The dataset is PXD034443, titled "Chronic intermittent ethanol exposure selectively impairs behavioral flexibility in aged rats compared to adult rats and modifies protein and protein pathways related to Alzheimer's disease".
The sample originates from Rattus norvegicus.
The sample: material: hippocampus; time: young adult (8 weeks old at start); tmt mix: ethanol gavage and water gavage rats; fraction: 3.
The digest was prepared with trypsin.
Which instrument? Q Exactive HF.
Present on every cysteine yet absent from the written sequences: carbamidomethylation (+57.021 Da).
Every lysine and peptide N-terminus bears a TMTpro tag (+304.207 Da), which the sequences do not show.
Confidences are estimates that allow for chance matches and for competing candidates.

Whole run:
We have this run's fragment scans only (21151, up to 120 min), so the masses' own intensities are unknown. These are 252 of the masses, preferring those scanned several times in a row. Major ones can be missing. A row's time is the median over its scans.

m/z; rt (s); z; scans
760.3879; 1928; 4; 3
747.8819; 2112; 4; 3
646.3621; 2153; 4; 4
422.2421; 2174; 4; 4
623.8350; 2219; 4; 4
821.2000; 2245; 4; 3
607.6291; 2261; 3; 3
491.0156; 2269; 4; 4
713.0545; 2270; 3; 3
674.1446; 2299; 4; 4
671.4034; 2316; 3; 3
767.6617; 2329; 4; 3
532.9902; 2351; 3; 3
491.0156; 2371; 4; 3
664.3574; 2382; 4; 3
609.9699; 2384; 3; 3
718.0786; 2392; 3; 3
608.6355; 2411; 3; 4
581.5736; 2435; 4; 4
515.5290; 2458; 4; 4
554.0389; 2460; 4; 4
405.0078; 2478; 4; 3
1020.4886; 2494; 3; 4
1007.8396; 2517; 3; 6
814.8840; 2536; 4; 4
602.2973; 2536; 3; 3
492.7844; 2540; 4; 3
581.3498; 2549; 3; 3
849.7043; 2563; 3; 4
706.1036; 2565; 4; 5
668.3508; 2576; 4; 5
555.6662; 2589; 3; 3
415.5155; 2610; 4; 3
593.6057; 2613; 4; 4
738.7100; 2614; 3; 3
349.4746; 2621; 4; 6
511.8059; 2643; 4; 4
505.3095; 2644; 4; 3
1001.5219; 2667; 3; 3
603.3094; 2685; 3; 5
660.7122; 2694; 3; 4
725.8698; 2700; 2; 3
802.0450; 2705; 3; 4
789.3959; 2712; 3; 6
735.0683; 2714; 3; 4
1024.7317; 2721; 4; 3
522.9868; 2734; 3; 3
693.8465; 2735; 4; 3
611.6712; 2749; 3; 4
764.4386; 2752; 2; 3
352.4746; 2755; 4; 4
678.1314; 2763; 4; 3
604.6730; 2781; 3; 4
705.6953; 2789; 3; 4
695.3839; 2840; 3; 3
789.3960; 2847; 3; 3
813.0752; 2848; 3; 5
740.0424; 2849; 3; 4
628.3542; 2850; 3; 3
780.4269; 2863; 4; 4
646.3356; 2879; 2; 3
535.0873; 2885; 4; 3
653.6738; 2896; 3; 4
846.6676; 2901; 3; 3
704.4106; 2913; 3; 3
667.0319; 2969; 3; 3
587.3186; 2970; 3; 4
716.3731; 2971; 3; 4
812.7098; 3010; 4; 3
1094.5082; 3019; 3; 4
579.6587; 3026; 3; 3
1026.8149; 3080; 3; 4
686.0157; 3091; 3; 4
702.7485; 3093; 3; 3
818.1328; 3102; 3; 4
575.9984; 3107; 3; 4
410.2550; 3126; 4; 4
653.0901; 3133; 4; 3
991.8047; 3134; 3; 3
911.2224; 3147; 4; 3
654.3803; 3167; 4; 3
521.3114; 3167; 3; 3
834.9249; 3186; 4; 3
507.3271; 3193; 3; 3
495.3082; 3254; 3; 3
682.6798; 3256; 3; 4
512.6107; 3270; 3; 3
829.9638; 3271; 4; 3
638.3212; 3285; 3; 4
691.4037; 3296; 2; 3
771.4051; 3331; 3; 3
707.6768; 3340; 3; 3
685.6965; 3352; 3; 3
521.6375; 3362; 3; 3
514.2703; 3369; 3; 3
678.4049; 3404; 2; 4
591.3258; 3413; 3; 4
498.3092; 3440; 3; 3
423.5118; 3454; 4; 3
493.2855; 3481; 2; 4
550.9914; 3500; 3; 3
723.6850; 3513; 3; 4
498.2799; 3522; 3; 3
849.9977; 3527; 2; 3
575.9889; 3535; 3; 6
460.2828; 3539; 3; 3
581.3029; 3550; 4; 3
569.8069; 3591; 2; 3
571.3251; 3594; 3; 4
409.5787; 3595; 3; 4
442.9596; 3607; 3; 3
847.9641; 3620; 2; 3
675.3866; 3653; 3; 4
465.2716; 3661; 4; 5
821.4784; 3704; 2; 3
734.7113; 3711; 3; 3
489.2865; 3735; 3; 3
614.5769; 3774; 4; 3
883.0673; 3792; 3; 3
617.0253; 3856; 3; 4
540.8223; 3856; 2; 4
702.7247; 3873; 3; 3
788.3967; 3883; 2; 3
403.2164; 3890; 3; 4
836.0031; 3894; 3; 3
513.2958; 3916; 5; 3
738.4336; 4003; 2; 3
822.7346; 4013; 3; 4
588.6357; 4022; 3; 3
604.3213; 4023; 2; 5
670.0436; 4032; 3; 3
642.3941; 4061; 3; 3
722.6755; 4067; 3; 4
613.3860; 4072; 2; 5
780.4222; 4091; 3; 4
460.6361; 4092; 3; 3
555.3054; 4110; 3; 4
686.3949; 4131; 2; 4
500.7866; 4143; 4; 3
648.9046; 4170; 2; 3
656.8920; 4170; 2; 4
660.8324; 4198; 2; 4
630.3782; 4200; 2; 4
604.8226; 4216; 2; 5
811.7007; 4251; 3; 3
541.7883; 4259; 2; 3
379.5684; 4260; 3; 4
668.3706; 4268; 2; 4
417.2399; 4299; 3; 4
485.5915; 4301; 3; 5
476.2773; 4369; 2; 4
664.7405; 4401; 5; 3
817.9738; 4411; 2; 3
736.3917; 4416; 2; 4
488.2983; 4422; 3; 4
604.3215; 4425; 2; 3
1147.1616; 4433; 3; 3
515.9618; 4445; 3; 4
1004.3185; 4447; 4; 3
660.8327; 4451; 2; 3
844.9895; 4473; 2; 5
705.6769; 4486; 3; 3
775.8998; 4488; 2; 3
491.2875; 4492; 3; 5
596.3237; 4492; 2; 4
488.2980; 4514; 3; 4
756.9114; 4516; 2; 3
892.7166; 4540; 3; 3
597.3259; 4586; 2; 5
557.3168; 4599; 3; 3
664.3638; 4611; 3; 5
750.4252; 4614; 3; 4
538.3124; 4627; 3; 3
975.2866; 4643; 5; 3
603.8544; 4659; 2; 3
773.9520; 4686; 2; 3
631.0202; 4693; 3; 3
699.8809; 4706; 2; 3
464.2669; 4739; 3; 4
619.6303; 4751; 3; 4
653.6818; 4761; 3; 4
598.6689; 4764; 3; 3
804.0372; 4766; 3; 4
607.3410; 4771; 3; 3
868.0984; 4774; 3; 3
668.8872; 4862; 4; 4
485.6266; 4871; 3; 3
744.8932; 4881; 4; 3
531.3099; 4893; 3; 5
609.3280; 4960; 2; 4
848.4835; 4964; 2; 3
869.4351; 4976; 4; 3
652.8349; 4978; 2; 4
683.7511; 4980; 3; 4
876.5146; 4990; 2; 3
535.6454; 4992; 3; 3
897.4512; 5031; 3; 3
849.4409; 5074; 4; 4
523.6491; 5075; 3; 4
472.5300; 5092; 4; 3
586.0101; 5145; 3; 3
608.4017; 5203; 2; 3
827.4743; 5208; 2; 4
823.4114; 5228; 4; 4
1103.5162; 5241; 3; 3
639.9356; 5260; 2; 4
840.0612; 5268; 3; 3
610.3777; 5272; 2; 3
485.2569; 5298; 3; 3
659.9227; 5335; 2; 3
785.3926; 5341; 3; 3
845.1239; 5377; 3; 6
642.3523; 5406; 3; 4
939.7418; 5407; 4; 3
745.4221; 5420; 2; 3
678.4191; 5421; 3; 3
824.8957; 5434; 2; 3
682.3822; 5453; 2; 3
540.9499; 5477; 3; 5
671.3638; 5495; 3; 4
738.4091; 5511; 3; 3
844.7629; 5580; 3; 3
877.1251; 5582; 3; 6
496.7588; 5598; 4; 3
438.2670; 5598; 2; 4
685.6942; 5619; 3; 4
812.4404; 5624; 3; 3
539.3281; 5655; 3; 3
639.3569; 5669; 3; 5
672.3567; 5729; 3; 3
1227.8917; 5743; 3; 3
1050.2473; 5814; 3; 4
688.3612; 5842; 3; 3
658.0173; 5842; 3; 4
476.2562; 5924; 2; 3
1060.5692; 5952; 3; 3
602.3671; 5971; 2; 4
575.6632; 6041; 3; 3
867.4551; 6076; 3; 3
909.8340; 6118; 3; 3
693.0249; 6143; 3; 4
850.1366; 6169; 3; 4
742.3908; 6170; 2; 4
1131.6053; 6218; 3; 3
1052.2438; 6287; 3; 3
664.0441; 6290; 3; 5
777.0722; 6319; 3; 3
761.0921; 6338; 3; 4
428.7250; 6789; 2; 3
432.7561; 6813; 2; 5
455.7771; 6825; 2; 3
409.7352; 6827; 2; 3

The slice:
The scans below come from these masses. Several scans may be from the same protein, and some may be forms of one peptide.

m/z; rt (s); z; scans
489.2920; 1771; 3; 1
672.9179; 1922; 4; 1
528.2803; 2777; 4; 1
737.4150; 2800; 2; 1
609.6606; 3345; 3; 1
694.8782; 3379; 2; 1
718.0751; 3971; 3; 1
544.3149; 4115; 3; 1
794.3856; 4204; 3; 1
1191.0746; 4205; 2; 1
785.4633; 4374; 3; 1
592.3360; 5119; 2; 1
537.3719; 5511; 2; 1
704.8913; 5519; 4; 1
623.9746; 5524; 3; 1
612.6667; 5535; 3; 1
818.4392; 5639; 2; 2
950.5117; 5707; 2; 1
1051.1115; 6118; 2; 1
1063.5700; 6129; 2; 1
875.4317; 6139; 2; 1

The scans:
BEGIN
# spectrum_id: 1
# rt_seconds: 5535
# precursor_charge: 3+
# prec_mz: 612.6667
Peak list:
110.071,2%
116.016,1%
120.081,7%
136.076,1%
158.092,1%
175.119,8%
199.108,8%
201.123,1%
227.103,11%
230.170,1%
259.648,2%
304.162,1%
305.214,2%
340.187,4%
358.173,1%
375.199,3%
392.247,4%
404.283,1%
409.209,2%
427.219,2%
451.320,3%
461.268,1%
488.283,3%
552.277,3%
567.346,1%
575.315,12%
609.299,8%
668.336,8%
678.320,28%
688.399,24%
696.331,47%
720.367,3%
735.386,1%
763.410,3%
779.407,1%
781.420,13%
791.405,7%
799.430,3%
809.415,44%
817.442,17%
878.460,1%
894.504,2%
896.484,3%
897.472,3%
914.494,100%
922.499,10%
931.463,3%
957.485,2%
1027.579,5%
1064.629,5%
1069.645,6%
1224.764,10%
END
Best candidate: SCGSLLPELSLAER
P(correct): 0.99
Lower-ranked matches: -
From: Leucine-rich PPR motif-containing protein, mitochondrial (Lrpprc, Q5SGE0)
Peak assignments: 158.092 = y1-NH3, 175.119 = y1, 199.108 = internal PE-CO, 201.123 = internal SL, 227.103 = internal PE, 304.162 = y2, 305.214 = whole tag, 340.187 = internal LPE, 358.173 = y3-NH3, 375.199 = y3, 392.247 = b1, 427.219 = internal PELS, 488.283 = y4, 552.277 = b2, 575.315 = y5, 609.299 = b3, 668.336 = a4, 678.320 = b4-H2O, 688.399 = y6, 696.331 = b4, 781.420 = a5, 791.405 = b5-H2O, 799.430 = y7-H2O, 809.415 = b5, 817.442 = y7, 894.504 = a6, 896.484 = y8-H2O, 897.472 = y8-NH3, 914.494 = y8, 922.499 = b6, 1027.579 = y9

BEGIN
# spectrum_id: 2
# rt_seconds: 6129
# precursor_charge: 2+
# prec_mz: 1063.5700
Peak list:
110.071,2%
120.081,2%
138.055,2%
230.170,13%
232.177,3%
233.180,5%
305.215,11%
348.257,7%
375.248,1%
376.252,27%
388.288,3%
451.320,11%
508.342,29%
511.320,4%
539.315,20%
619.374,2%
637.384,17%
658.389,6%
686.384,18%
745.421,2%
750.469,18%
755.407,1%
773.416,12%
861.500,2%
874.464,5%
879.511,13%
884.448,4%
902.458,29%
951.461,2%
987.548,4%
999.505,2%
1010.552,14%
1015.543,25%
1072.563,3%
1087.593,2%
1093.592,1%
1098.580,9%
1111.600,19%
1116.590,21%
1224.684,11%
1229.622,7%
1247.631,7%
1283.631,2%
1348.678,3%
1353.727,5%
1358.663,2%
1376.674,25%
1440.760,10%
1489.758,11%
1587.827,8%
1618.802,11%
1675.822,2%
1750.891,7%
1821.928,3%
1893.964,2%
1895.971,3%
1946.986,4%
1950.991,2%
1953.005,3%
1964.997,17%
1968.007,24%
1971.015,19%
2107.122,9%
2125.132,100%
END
Best candidate: AYFSELTMELEGK
P(correct): 0.99
Lower-ranked matches: -
From: Microtubule-actin cross-linking factor 1 (Macf1, D3ZHV2)
Peak assignments: 120.081 = Imm-F, 305.215 = whole tag, 348.257 = a1, 376.252 = b1, 451.320 = y1, 508.342 = y2, 511.320 = a2, 539.315 = b2, 619.374 = y3-H2O, 637.384 = y3, 658.389 = a3, 686.384 = b3, 745.421 = a4, 750.469 = y4, 755.407 = b4-H2O, 773.416 = b4, 861.500 = y5-H2O, 874.464 = a5, 879.511 = y5, 884.448 = b5-H2O, 902.458 = b5, 987.548 = a6, 1010.552 = y6, 1015.543 = b6, 1093.592 = y7-H2O, 1098.580 = b7-H2O, 1111.600 = y7, 1116.590 = b7, 1224.684 = y8, 1229.622 = b8-H2O, 1247.631 = b8, 1348.678 = a9, 1353.727 = y9, 1358.663 = b9-H2O, 1376.674 = b9, 1440.760 = y10, 1489.758 = b10, 1587.827 = y11, 1618.802 = b11, 1675.822 = b12, 1750.891 = y12

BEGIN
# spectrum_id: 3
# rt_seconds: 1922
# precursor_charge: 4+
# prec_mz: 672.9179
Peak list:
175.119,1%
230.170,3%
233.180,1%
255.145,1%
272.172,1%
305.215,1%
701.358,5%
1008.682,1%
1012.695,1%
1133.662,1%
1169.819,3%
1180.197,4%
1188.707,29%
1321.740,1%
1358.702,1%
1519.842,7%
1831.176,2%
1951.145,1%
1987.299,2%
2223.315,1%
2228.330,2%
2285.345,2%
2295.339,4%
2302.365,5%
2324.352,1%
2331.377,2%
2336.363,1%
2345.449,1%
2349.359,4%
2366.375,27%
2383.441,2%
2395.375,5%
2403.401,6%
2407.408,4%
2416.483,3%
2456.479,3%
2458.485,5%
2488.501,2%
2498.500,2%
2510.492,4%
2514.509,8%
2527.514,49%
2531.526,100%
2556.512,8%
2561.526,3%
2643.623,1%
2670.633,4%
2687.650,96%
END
Best candidate: KKPTSTKPSSSAPR
P(correct): 0.90
Lower-ranked matches: -
From: Microtubule-associated protein (Map4, A0A8I5ZRQ1)
Peak assignments: 175.119 = y1, 255.145 = y2-NH3, 272.172 = y2, 305.215 = whole tag, 701.358 = y7, 1133.662 = y8, 1169.819 = b2, 1321.740 = y10, 1519.842 = y12

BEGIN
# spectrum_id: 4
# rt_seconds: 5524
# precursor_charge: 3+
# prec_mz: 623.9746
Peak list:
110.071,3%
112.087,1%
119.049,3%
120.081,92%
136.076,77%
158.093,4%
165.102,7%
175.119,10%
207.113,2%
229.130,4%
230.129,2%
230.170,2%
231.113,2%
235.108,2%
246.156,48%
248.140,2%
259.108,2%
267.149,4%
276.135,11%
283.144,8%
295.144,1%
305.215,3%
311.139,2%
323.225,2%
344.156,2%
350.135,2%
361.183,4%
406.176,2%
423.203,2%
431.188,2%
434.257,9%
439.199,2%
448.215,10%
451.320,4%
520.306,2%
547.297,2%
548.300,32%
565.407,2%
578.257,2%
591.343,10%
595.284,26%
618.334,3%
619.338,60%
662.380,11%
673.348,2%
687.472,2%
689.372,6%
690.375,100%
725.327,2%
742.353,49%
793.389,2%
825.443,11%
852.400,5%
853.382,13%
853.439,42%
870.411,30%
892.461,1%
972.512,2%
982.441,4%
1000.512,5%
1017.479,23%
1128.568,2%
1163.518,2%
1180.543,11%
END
Best candidate: ENAAYFQFFSDAR
P(correct): 0.99
Lower-ranked matches: -
From: Microtubule-actin cross-linking factor 1 (Macf1, D3ZHV2)
Peak assignments: 112.087 = Imm-R-NH3, 120.081 = Imm-F, 136.076 = Imm-Y, 158.093 = y1-NH3, 175.119 = y1, 207.113 = internal AY-CO, 229.130 = y2-NH3, 235.108 = internal AY, 246.156 = y2, 248.140 = internal FQ-CO, 267.149 = internal FF-CO, 276.135 = internal FQ, 283.144 = internal YF-CO, 295.144 = internal FF, 305.215 = whole tag, 311.139 = internal YF, 344.156 = y3-NH3, 350.135 = internal FSD, 361.183 = y3, 423.203 = internal FQF, 431.188 = y4-NH3, 434.257 = b1, 439.199 = internal YFQ, 448.215 = y4, 520.306 = a2, 548.300 = b2, 578.257 = y5-NH3, 591.343 = a3, 595.284 = y5, 619.338 = b3, 662.380 = a4, 673.348 = b4-NH3, 690.375 = b4, 725.327 = y6-NH3, 742.353 = y6, 825.443 = a5, 852.400 = y7-H2O, 853.382 = y7-NH3, 853.439 = b5, 870.411 = y7, 972.512 = a6, 1000.512 = b6, 1017.479 = y8, 1128.568 = b7, 1163.518 = y9-NH3, 1180.543 = y9

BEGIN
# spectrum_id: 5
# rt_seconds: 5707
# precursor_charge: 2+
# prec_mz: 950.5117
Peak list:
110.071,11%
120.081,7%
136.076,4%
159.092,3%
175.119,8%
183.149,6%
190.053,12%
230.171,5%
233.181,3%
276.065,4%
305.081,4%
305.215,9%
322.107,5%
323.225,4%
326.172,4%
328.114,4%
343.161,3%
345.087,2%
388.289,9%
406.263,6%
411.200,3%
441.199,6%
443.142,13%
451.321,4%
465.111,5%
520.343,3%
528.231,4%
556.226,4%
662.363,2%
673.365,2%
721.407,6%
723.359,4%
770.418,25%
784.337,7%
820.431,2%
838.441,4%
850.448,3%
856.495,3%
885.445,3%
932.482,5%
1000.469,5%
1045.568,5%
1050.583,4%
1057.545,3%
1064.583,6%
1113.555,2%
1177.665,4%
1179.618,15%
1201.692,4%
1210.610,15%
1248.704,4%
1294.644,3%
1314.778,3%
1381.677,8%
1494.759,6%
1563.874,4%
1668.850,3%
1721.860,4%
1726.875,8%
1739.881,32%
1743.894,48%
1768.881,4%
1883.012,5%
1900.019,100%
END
Best candidate: TISDETLIAYWQR
P(correct): 0.99
Lower-ranked matches: -
From: Dedicator of cytokinesis 10 (Dock10, A0ABK0KZN9)
Peak assignments: 136.076 = Imm-Y, 159.092 = Imm-W, 175.119 = y1, 305.215 = whole tag, 406.263 = b1, 721.407 = b4, 723.359 = y5, 850.448 = b5, 1050.583 = y8, 1064.583 = b7, 1177.665 = b8, 1179.618 = y9, 1248.704 = b9, 1294.644 = y10, 1381.677 = y11, 1494.759 = y12, 1900.019 = precursor

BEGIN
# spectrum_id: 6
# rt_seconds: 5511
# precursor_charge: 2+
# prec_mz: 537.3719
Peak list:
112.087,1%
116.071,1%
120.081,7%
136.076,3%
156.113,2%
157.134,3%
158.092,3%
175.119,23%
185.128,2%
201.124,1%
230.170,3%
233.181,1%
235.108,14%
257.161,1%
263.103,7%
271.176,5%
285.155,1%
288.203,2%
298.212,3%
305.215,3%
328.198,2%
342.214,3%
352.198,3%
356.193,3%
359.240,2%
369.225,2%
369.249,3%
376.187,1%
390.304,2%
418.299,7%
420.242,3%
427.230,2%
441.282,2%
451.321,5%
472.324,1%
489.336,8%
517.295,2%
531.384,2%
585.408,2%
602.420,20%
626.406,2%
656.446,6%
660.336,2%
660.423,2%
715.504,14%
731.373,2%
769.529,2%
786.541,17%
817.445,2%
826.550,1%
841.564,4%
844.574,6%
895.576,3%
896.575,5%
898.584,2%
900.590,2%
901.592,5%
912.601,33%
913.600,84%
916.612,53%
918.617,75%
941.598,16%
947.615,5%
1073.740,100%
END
Best candidate: IALLALR
P(correct): 0.70
Lower-ranked matches: LALLAIR (0.15); LAILALR (0.15)
The I/L forms fit the peaks equally well.
From: a variant or close relative of Protocadherin gamma a7 (Pcdhga7, I6LBX4)
Peak assignments under the best match: 112.087 = Imm-R-NH3, 158.092 = y1-NH3, 175.119 = y1, 271.176 = y2-NH3, 288.203 = y2, 305.215 = whole tag, 342.214 = y3-NH3, 359.240 = y3, 390.304 = a1, 418.299 = b1, 472.324 = y4, 489.336 = b2, 585.408 = y5, 602.420 = b3, 656.446 = y6, 715.504 = b4, 786.541 = b5, 1073.740 = precursor

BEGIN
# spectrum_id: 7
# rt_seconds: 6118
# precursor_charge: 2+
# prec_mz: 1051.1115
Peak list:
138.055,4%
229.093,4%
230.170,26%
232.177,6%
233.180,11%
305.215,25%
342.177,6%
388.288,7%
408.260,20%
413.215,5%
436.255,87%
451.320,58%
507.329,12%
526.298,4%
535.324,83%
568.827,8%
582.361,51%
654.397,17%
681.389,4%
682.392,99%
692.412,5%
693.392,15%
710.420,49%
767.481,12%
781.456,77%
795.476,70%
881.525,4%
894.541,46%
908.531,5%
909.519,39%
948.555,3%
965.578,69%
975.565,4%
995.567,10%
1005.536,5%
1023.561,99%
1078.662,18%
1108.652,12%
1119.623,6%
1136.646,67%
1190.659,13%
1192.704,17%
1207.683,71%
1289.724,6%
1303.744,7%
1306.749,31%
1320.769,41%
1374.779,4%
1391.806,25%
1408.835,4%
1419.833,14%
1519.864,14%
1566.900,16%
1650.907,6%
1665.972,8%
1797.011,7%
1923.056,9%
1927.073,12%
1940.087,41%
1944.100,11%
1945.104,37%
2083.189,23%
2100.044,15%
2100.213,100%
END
Best candidate: MVFINNIALAQMK
P(correct): 0.99
Lower-ranked matches: -
From: Leucine-rich PPR motif-containing protein, mitochondrial (Lrpprc, Q5SGE0)
Peak assignments: 229.093 = internal NN, 305.215 = whole tag, 342.177 = internal INN, 408.260 = a1, 413.215 = internal NNIA, 436.255 = b1, 451.320 = y1, 507.329 = a2, 535.324 = b2, 582.361 = y2, 654.397 = a3, 682.392 = b3, 692.412 = y3-H2O, 693.392 = y3-NH3, 710.420 = y3, 767.481 = a4, 781.456 = y4, 795.476 = b4, 881.525 = a5, 894.541 = y5, 909.519 = b5, 948.555 = y6-NH3, 965.578 = y6, 995.567 = a6, 1023.561 = b6, 1078.662 = y7, 1108.652 = a7, 1119.623 = b7-NH3, 1136.646 = b7, 1190.659 = b8-NH3, 1192.704 = y8, 1207.683 = b8, 1289.724 = y9-NH3, 1303.744 = b9-NH3, 1306.749 = y9, 1320.769 = b9, 1374.779 = b10-NH3, 1391.806 = b10, 1419.833 = y10, 1519.864 = b11, 1566.900 = y11, 1650.907 = b12, 1665.972 = y12

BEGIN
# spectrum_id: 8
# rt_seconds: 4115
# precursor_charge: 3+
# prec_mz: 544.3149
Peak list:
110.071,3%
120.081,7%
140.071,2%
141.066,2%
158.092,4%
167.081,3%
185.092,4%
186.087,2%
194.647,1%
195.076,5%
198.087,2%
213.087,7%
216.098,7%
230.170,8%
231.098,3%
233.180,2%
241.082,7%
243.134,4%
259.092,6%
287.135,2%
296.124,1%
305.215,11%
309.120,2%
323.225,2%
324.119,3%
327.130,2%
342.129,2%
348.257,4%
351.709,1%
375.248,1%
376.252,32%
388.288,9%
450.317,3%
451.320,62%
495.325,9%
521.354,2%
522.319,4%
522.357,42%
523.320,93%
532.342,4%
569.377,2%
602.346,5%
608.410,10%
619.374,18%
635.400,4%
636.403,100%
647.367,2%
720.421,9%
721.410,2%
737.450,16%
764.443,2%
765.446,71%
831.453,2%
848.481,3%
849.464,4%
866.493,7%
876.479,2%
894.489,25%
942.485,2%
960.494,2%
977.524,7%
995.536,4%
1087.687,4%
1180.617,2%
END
Best candidate: AFLEETNAK
P(correct): 0.99
Lower-ranked matches: -
From: Dedicator of cytokinesis 10 (Dock10, A0ABK0KZN9)
Peak assignments: 120.081 = Imm-F, 158.092 = internal NA-CO, 186.087 = internal NA, 198.087 = internal TN-H2O, 213.087 = internal ET-H2O, 216.098 = internal TN, 231.098 = internal ET, 241.082 = internal EE-H2O, 243.134 = internal LE, 259.092 = internal EE, 287.135 = internal TNA, 305.215 = whole tag, 348.257 = a1, 376.252 = b1, 451.320 = y1, 495.325 = a2, 522.357 = y2, 523.320 = b2, 608.410 = a3, 619.374 = y3-NH3, 636.403 = b3, 720.421 = y4-NH3, 737.450 = y4, 765.446 = b4, 848.481 = y5-H2O, 849.464 = y5-NH3, 866.493 = y5, 876.479 = b5-H2O, 894.489 = b5, 977.524 = b6-H2O, 995.536 = b6, 1180.617 = b8

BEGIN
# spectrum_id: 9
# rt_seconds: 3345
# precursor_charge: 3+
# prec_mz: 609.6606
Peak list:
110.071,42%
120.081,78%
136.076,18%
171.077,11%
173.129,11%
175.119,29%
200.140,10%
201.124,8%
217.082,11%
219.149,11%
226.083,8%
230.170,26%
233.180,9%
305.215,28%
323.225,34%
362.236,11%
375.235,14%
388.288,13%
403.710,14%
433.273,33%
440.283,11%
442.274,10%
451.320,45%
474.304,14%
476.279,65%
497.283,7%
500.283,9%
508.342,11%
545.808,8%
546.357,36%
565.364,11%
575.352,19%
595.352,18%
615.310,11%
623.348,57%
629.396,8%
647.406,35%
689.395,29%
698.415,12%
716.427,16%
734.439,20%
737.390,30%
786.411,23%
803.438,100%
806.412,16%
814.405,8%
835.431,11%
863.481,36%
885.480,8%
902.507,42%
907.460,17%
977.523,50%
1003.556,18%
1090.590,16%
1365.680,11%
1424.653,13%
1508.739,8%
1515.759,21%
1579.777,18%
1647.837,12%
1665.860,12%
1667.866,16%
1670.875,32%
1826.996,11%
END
Best candidate: GNFNSTVNNTVTVR
P(correct): 0.99
Lower-ranked matches: -
From: Dedicator of cytokinesis 10 (Dock10, A0ABK0KZN9)
Peak assignments: 120.081 = Imm-F, 173.129 = internal TV-CO, 175.119 = y1, 201.124 = internal TV, 305.215 = whole tag, 362.236 = b1, 375.235 = y3, 474.304 = y4, 476.279 = b2, 575.352 = y5, 595.352 = a3, 623.348 = b3, 689.395 = y6, 737.390 = b4, 786.411 = y7-NH3, 803.438 = y7, 806.412 = b5-H2O, 885.480 = y8-NH3, 902.507 = y8, 907.460 = b6-H2O, 1003.556 = y9, 1090.590 = y10

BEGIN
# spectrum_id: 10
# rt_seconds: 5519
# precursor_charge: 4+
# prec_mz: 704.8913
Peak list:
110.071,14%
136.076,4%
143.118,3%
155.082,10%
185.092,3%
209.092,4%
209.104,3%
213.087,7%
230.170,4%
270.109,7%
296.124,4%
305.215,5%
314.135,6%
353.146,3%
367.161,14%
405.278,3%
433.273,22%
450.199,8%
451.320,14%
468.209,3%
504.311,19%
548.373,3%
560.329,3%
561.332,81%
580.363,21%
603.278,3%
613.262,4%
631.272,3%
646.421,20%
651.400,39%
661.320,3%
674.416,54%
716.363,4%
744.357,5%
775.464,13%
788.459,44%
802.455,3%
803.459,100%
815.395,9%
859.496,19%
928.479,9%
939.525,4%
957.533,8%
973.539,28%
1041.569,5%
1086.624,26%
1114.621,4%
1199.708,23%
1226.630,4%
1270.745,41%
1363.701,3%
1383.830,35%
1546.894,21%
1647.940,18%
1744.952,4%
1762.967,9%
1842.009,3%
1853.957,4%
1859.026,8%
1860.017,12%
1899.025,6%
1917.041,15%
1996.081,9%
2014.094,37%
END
Best candidate: QAGIEPGPDTYLALLNAHAEK
P(correct): 0.99
Lower-ranked matches: -
From: Leucine-rich PPR motif-containing protein, mitochondrial (Lrpprc, Q5SGE0)
Peak assignments: 110.071 = Imm-H, 136.076 = Imm-Y, 155.082 = internal PG, 185.092 = internal PD-CO, 209.104 = internal AH, 213.087 = internal PD, 270.109 = internal GPD, 296.124 = internal PDT-H2O, 305.215 = whole tag, 314.135 = internal PDT, 367.161 = internal PGPD, 405.278 = a1, 433.273 = b1, 451.320 = y1, 468.209 = internal PGPDT, 504.311 = b2, 561.332 = b3, 580.363 = y2, 631.272 = internal PGPDTY, 646.421 = a4, 651.400 = y3, 661.320 = internal PDTYLA, 674.416 = b4, 775.464 = a5, 788.459 = y4, 803.459 = b5, 859.496 = y5, 939.525 = b7-H2O, 957.533 = b7, 973.539 = y6, 1086.624 = y7, 1199.708 = y8, 1270.745 = y9, 1383.830 = y10, 1546.894 = y11, 1647.940 = y12, 1744.952 = y13-H2O, 1762.967 = y13, 1842.009 = y14-H2O, 1860.017 = y14, 1899.025 = y15-H2O, 1917.041 = y15, 1996.081 = y16-H2O, 2014.094 = y16

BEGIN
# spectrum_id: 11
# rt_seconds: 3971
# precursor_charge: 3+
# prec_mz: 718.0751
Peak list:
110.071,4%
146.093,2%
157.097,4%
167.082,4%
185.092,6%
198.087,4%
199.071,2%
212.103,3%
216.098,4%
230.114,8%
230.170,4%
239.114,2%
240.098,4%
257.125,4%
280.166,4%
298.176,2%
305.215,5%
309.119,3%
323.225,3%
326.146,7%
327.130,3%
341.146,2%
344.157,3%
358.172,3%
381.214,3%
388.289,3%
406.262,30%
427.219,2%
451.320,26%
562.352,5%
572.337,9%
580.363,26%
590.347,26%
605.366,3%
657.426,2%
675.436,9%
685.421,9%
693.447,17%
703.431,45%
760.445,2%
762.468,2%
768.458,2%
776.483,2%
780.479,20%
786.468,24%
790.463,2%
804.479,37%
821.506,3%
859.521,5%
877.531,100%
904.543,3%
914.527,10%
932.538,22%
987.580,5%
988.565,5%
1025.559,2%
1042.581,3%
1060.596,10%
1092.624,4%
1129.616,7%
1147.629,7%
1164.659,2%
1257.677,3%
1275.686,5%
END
Best candidate: TPSLTQQSQPSLEK
P(correct): 0.99
Lower-ranked matches: -
From: non-specific serine/threonine protein kinase (Wnk2, A0A0G2KAS8)
Peak assignments: 157.097 = internal PS-CO, 167.082 = internal PS-H2O, 185.092 = internal PS, 198.087 = internal QS-H2O, 212.103 = internal TQ-H2O, 216.098 = internal QS, 230.114 = internal TQ, 257.125 = internal QQ, 280.166 = internal PSL-H2O, 298.176 = internal PSL, 305.215 = whole tag, 326.146 = internal QQS-H2O, 344.157 = internal QQS, 358.172 = internal TQQ, 406.262 = b1, 427.219 = internal PSLE, 451.320 = y1, 562.352 = a3, 572.337 = b3-H2O, 580.363 = y2, 590.347 = b3, 675.436 = y3-H2O, 685.421 = b4-H2O, 693.447 = y3, 703.431 = b4, 762.468 = y4-H2O, 776.483 = a5, 780.479 = y4, 786.468 = b5-H2O, 804.479 = b5, 859.521 = y5-H2O, 877.531 = y5, 904.543 = a6, 914.527 = b6-H2O, 932.538 = b6, 987.580 = y6-H2O, 988.565 = y6-NH3, 1042.581 = b7-H2O, 1060.596 = b7, 1092.624 = y7, 1129.616 = b8-H2O, 1147.629 = b8, 1257.677 = b9-H2O, 1275.686 = b9

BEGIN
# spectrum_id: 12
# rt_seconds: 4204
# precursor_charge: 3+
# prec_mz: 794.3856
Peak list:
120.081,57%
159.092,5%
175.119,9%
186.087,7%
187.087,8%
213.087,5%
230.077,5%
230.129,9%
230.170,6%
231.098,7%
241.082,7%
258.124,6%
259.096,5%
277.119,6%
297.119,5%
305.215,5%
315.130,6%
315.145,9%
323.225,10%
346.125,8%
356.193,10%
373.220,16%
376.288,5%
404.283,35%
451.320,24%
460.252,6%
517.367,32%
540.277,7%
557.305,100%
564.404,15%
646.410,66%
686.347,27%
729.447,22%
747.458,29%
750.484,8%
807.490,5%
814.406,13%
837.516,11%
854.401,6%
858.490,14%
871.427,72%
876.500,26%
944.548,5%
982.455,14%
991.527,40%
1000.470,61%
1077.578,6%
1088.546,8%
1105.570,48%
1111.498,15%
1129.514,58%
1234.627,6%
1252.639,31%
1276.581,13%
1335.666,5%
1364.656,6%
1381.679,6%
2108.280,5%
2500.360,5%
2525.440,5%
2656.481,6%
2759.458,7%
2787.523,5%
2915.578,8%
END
Best candidate: VLETEN(+0.98)NFEEGQEPSPTR
P(correct): 0.95
Lower-ranked matches: -
From: Microtubule-actin cross-linking factor 1 (Macf1, D3ZHV2)
Peak assignments: 120.081 = Imm-F, 175.119 = y1, 186.087 = internal GQ, 213.087 = internal ET-H2O, 230.077 = internal N(+0.98)N, 231.098 = internal ET, 277.119 = internal FE, 297.119 = internal EGQ-H2O, 305.215 = whole tag, 315.130 = internal EGQ, 346.125 = internal TEN(+0.98), 356.193 = y3-NH3, 373.220 = y3, 376.288 = a1, 404.283 = b1, 460.252 = y4, 517.367 = b2, 540.277 = y5-NH3, 557.305 = y5, 646.410 = b3, 686.347 = y6, 729.447 = b4-H2O, 747.458 = b4, 814.406 = y7, 854.401 = y8-NH3, 858.490 = b5-H2O, 871.427 = y8, 876.500 = b5, 982.455 = y9-H2O, 991.527 = b6, 1000.470 = y9, 1077.578 = a7, 1088.546 = b7-NH3, 1105.570 = b7, 1111.498 = y10-H2O, 1129.514 = y10, 1234.627 = b8-H2O, 1252.639 = b8, 1276.581 = y11, 1364.656 = b9-NH3, 1381.679 = b9

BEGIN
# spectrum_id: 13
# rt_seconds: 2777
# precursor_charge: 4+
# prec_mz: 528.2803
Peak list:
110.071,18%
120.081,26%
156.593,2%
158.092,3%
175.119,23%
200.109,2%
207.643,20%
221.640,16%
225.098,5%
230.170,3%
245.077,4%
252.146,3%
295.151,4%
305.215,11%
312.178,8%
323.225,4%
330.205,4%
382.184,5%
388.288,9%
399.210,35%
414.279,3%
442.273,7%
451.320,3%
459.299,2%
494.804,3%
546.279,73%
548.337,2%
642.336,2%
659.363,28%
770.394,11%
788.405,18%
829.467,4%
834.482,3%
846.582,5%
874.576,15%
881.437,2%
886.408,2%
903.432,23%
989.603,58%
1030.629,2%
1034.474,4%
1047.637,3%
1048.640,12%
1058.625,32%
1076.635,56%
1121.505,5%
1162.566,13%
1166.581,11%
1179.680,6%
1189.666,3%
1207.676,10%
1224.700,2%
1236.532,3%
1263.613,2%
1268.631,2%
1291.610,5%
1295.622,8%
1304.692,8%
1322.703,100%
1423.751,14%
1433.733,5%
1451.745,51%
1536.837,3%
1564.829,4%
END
Best candidate: HKDSMDELFSHR
P(correct): 0.99
Lower-ranked matches: -
From: Microtubule-actin cross-linking factor 1 (Macf1, D3ZHV2)
Peak assignments: 110.071 = Imm-H, 120.081 = Imm-F, 156.593 = y2++, 158.092 = y1-NH3, 175.119 = y1, 200.109 = y3++, 221.640 = b1++, 225.098 = internal SH, 245.077 = internal DE, 295.151 = y2-NH3, 305.215 = whole tag, 312.178 = y2, 382.184 = y3-NH3, 399.210 = y3, 414.279 = a1, 442.273 = b1, 546.279 = y4, 548.337 = internal KD, 642.336 = y5-NH3, 659.363 = y5, 770.394 = y6-H2O, 788.405 = y6, 846.582 = a2, 874.576 = b2, 886.408 = y7-NH3, 903.432 = y7, 989.603 = b3, 1034.474 = y8, 1048.640 = a4, 1058.625 = b4-H2O, 1076.635 = b4, 1121.505 = y9, 1179.680 = a5, 1189.666 = b5-H2O, 1207.676 = b5, 1236.532 = y10, 1304.692 = b6-H2O, 1322.703 = b6, 1423.751 = a7, 1433.733 = b7-H2O, 1451.745 = b7, 1536.837 = a8, 1564.829 = b8

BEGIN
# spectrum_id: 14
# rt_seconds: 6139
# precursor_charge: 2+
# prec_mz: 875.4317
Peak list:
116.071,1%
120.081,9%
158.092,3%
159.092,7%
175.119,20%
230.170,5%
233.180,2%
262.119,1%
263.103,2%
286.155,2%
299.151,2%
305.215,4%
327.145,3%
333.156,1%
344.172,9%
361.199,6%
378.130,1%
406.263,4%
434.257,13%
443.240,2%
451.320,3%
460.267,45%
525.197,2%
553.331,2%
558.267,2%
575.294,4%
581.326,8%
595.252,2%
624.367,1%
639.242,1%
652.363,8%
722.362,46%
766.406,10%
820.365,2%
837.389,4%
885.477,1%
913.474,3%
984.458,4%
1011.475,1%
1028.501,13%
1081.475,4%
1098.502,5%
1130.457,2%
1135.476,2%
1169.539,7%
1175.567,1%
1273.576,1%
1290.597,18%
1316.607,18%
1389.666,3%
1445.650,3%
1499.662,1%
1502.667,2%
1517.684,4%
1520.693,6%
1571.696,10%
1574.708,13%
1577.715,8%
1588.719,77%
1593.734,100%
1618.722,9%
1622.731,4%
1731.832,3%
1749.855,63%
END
Best candidate: EFANFDFDVWR
P(correct): 0.99
Lower-ranked matches: -
From: Microtubule-actin cross-linking factor 1 (Macf1, D3ZHV2)
Peak assignments: 120.081 = Imm-F, 158.092 = y1-NH3, 159.092 = Imm-W, 175.119 = y1, 262.119 = internal NF, 263.103 = internal FD, 286.155 = internal VW, 305.215 = whole tag, 333.156 = internal FAN, 344.172 = y2-NH3, 361.199 = y2, 378.130 = internal DFD, 406.263 = a1, 434.257 = b1, 443.240 = y3-NH3, 460.267 = y3, 525.197 = internal FDFD, 553.331 = a2, 558.267 = y4-NH3, 575.294 = y4, 581.326 = b2, 624.367 = a3, 652.363 = b3, 722.362 = y5, 766.406 = b4, 820.365 = y6-NH3, 837.389 = y6, 885.477 = a5, 913.474 = b5, 984.458 = y7, 1011.475 = b6-NH3, 1028.501 = b6, 1081.475 = y8-NH3, 1098.502 = y8, 1169.539 = y9, 1175.567 = b7, 1273.576 = b8-NH3, 1290.597 = b8, 1316.607 = y10, 1389.666 = b9, 1749.855 = precursor

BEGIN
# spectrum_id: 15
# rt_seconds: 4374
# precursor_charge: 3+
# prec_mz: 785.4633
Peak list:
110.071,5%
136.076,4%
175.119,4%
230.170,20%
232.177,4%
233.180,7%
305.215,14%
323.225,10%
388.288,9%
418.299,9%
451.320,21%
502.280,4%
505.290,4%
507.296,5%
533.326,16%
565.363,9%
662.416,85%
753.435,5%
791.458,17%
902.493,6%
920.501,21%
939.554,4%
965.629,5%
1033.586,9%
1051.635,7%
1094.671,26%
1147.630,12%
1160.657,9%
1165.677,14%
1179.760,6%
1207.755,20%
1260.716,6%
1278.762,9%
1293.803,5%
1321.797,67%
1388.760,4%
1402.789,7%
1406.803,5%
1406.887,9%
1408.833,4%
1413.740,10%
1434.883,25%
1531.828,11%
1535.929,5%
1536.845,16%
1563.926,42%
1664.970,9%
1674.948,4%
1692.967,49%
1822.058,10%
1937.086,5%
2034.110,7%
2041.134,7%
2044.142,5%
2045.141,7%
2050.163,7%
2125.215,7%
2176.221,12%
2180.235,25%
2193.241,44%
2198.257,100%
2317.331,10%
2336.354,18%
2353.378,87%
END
Best candidate: LDKELNIEEPNK
P(correct): 0.99
Lower-ranked matches: -
From: Microtubule-associated protein (Map4, A0A8I5ZRQ1)
Peak assignments: 305.215 = whole tag, 418.299 = b1, 451.320 = y1, 533.326 = b2, 565.363 = y2, 662.416 = y3, 791.458 = y4, 902.493 = y5-H2O, 920.501 = y5, 965.629 = b3, 1033.586 = y6, 1094.671 = b4, 1147.630 = y7, 1179.760 = a5, 1207.755 = b5, 1260.716 = y8, 1293.803 = a6, 1321.797 = b6, 1406.887 = a7, 1434.883 = b7, 1535.929 = a8, 1563.926 = b8, 1664.970 = a9, 1674.948 = b9-H2O, 1692.967 = b9, 1822.058 = y10, 1937.086 = y11

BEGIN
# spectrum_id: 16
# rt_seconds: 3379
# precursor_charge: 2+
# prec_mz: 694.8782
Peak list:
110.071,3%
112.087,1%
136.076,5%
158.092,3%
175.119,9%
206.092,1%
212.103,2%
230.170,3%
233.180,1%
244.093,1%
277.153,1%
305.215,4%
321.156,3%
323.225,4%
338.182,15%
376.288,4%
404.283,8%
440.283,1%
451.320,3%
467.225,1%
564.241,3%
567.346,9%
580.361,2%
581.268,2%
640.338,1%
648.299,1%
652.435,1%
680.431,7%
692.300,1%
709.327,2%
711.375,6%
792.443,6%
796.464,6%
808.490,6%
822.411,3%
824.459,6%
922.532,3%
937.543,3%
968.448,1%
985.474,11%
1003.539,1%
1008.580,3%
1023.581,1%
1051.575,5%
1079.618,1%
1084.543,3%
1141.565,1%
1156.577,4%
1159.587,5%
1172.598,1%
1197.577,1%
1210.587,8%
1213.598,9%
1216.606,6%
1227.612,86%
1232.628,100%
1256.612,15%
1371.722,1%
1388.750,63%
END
Best candidate: VYLQNEYR
P(correct): 0.99
Lower-ranked matches: -
From: Leucine-rich PPR motif-containing protein, mitochondrial (Lrpprc, Q5SGE0)
Peak assignments: 112.087 = Imm-R-NH3, 136.076 = Imm-Y, 158.092 = y1-NH3, 175.119 = y1, 305.215 = whole tag, 321.156 = y2-NH3, 338.182 = y2, 376.288 = a1, 404.283 = b1, 467.225 = y3, 564.241 = y4-NH3, 567.346 = b2, 581.268 = y4, 652.435 = a3, 680.431 = b3, 692.300 = y5-NH3, 709.327 = y5, 808.490 = b4, 822.411 = y6, 922.532 = b5, 968.448 = y7-NH3, 985.474 = y7, 1023.581 = a6, 1051.575 = b6, 1388.750 = precursor

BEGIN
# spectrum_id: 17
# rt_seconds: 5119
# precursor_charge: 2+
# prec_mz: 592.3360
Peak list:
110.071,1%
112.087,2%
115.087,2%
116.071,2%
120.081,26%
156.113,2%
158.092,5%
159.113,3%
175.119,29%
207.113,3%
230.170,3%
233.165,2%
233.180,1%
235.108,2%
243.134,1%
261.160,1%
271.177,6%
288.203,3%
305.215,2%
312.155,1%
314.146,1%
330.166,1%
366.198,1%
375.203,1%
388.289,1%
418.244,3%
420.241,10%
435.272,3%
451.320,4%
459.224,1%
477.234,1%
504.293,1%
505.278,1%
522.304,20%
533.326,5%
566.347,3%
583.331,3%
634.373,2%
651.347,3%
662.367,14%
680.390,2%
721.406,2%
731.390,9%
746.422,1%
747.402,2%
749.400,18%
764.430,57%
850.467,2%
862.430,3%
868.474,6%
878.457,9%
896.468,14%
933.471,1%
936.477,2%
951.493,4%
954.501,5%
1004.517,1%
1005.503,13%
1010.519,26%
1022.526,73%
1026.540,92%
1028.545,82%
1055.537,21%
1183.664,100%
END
Best candidate: DLESFLR
P(correct): 0.99
Lower-ranked matches: -
From: Microtubule-actin cross-linking factor 1 (Macf1, D3ZHV2)
Peak assignments: 112.087 = Imm-R-NH3, 120.081 = Imm-F, 158.092 = y1-NH3, 175.119 = y1, 271.177 = y2-NH3, 288.203 = y2, 305.215 = whole tag, 312.155 = internal LES-H2O, 330.166 = internal LES, 418.244 = y3-NH3, 420.241 = b1, 435.272 = y3, 477.234 = internal LESF, 504.293 = y4-H2O, 505.278 = y4-NH3, 522.304 = y4, 533.326 = b2, 583.331 = precursor-H2O++, 634.373 = a3, 651.347 = y5, 662.367 = b3, 721.406 = a4, 731.390 = b4-H2O, 746.422 = y6-H2O, 747.402 = y6-NH3, 749.400 = b4, 764.430 = y6, 868.474 = a5, 878.457 = b5-H2O, 896.468 = b5, 1183.664 = precursor

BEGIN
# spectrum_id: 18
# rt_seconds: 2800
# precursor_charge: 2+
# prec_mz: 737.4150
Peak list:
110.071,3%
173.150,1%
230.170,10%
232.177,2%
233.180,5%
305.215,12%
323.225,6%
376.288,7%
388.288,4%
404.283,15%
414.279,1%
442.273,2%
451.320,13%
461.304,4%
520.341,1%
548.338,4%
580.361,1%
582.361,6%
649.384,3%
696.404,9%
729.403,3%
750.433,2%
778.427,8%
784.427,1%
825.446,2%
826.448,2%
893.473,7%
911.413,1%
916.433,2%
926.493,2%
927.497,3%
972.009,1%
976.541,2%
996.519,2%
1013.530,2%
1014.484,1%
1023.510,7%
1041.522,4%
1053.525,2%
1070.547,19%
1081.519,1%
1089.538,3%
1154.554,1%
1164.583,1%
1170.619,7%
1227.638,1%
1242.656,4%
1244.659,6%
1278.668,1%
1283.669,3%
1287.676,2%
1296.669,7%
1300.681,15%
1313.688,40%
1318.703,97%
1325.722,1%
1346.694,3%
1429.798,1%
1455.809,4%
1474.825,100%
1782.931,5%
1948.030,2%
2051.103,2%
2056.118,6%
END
Best candidate: VGSTENMK
P(correct): 0.99
Lower-ranked matches: -
From: Microtubule-associated protein (Map4, A0A8I5ZRQ1)
Peak assignments: 305.215 = whole tag, 376.288 = a1, 404.283 = b1, 451.320 = y1, 461.304 = b2, 520.341 = a3, 548.338 = b3, 582.361 = y2, 649.384 = b4, 696.404 = y3, 750.433 = a5, 778.427 = b5, 825.446 = y4, 826.448 = y4 M+1, 926.493 = y5, 1013.530 = y6, 1023.510 = b7, 1053.525 = y7-NH3, 1070.547 = y7

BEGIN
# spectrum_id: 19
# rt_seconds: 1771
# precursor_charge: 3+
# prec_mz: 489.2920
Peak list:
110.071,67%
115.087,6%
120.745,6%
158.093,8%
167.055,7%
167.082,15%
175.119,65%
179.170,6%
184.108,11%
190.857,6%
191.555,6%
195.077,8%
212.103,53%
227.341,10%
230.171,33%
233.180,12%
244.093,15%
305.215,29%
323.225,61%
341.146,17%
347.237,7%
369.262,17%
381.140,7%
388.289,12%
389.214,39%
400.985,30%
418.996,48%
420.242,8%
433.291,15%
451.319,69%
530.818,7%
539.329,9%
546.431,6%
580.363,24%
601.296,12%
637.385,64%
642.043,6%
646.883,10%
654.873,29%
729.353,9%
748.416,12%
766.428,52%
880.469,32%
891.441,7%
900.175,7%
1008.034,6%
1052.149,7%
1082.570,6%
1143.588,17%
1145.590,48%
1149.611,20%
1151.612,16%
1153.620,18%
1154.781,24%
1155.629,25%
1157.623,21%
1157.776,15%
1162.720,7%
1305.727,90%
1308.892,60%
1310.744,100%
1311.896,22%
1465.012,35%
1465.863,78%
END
Best candidate: KQPDVDR
P(correct): 0.95
Lower-ranked matches: -
From: Microtubule-actin cross-linking factor 1 (Macf1, D3ZHV2)
Peak assignments: 158.093 = y1-NH3, 175.119 = y1, 305.215 = whole tag, 369.262 = b1++, 389.214 = y3, 433.291 = b2++, 530.818 = b4-NH3++, 539.329 = b4++, 601.296 = y5, 729.353 = y6, 1465.863 = precursor

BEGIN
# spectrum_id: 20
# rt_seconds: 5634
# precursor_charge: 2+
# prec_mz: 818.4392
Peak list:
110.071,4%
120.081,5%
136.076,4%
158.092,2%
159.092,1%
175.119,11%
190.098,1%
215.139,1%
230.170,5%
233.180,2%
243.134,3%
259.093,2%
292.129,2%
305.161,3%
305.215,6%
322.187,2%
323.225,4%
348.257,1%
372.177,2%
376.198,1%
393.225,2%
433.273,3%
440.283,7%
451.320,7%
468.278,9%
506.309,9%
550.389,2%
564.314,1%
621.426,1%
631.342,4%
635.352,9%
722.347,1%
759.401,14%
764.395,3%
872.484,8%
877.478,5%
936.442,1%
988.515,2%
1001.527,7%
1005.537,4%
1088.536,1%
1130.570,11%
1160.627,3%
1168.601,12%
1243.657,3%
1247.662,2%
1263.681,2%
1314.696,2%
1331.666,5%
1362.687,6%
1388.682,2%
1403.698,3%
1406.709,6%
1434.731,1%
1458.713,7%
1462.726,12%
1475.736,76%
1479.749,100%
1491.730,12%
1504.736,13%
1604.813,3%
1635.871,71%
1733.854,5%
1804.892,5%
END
Best candidate: YYQLEELAFR
P(correct): 0.99
Lower-ranked matches: -
From: Microtubule-actin cross-linking factor 1 (Macf1, D3ZHV2)
Peak assignments: 120.081 = Imm-F, 136.076 = Imm-Y, 158.092 = y1-NH3, 175.119 = y1, 305.161 = y2-NH3, 305.215 = whole tag, 322.187 = y2, 372.177 = internal LEE, 376.198 = y3-NH3, 393.225 = y3, 440.283 = a1, 468.278 = b1, 506.309 = y4, 631.342 = b2, 635.352 = y5, 759.401 = b3, 764.395 = y6, 872.484 = b4, 877.478 = y7, 988.515 = y8-NH3, 1001.527 = b5, 1005.537 = y8, 1130.570 = b6, 1168.601 = y9, 1243.657 = b7, 1314.696 = b8, 1635.871 = precursor

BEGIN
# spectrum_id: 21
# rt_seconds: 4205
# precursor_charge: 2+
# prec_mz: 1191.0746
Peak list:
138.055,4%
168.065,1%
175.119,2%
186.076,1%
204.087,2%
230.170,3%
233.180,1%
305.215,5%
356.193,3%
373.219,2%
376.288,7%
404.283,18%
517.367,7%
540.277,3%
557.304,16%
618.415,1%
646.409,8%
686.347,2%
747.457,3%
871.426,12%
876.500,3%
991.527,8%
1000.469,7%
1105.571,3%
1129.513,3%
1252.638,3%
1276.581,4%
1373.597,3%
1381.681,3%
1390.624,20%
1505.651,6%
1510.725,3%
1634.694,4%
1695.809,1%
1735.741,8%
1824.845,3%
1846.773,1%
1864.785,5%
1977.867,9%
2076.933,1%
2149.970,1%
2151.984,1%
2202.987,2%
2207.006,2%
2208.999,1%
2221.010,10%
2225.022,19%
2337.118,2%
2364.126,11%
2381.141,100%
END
Same neutral mass as scan 12, in a different charge state and at about the same time. The peaks in common include scan 12's y1, y3, y5, y6, y8, y9, y10 and y11.
Best candidate: VLETEN(+0.98)NFEEGQEPSPTR
P(correct): 0.99
Lower-ranked matches: -
From: Microtubule-actin cross-linking factor 1 (Macf1, D3ZHV2)
Peak assignments: 175.119 = y1, 305.215 = whole tag, 356.193 = y3-NH3, 373.219 = y3, 376.288 = a1, 404.283 = b1, 517.367 = b2, 540.277 = y5-NH3, 557.304 = y5, 618.415 = a3, 646.409 = b3, 686.347 = y6, 747.457 = b4, 871.426 = y8, 876.500 = b5, 991.527 = b6, 1000.469 = y9, 1105.571 = b7, 1129.513 = y10, 1252.638 = b8, 1276.581 = y11, 1373.597 = y12-NH3, 1381.681 = b9, 1390.624 = y12, 1505.651 = y13, 1510.725 = b10, 1634.694 = y14, 1695.809 = b12, 1735.741 = y15, 1824.845 = b13, 1846.773 = y16-H2O, 1864.785 = y16, 1977.867 = y17, 2381.141 = precursor

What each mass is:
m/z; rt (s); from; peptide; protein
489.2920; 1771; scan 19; KQPDVDR; Macf1
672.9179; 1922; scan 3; KKPTSTKPSSSAPR; Map4
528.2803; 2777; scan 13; HKDSMDELFSHR; Macf1
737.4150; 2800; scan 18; VGSTENMK; Map4
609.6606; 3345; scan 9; GNFNSTVNNTVTVR; Dock10
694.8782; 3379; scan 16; VYLQNEYR; Lrpprc
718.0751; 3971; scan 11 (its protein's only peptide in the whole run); TPSLTQQSQPSLEK; Wnk2 (rests on one peptide)
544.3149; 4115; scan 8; AFLEETNAK; Dock10
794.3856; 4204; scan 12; VLETEN(+0.98)NFEEGQEPSPTR; Macf1
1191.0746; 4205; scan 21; VLETEN(+0.98)NFEEGQEPSPTR; Macf1
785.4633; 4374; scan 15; LDKELNIEEPNK; Map4
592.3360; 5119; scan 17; DLESFLR; Macf1
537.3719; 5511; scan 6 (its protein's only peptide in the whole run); IALLALR (I or L uncertain); a variant or close relative of Pcdhga7 (rests on one peptide)
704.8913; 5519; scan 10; QAGIEPGPDTYLALLNAHAEK; Lrpprc
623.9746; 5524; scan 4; ENAAYFQFFSDAR; Macf1
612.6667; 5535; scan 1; SCGSLLPELSLAER; Lrpprc
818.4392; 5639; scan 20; YYQLEELAFR; Macf1
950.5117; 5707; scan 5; TISDETLIAYWQR; Dock10
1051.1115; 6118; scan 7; MVFINNIALAQMK; Lrpprc
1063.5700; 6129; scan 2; AYFSELTMELEGK; Macf1
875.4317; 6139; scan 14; EFANFDFDVWR; Macf1

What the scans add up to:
- Scans 1, 7, 10 and 16: 4 peptides of Leucine-rich PPR motif-containing protein, mitochondrial (Lrpprc, Q5SGE0). These scans cover residues 128-141, 170-177, 259-279 and 1175-1187 of its 1392 residues.
- Scans 2, 4, 12, 13, 14, 17, 19, 20 and 21: 8 peptides of Microtubule-actin cross-linking factor 1 (Macf1, D3ZHV2). These scans cover residues 499-508, 720-732, 784-803, 1882-1899, 3766-3777, 4975-4981 and 5064-5074 of its 5430 residues.
- Scans 3, 15 and 18: 3 peptides of Microtubule-associated protein (Map4, A0A8I5ZRQ1). These scans cover residues 88-99, 658-671 and 691-698 of its 904 residues.
- Scans 5, 8 and 9: 3 peptides of Dedicator of cytokinesis 10 (Dock10, A0ABK0KZN9). These scans cover residues 204-217, 1360-1372 and 2094-2102 of its 2209 residues.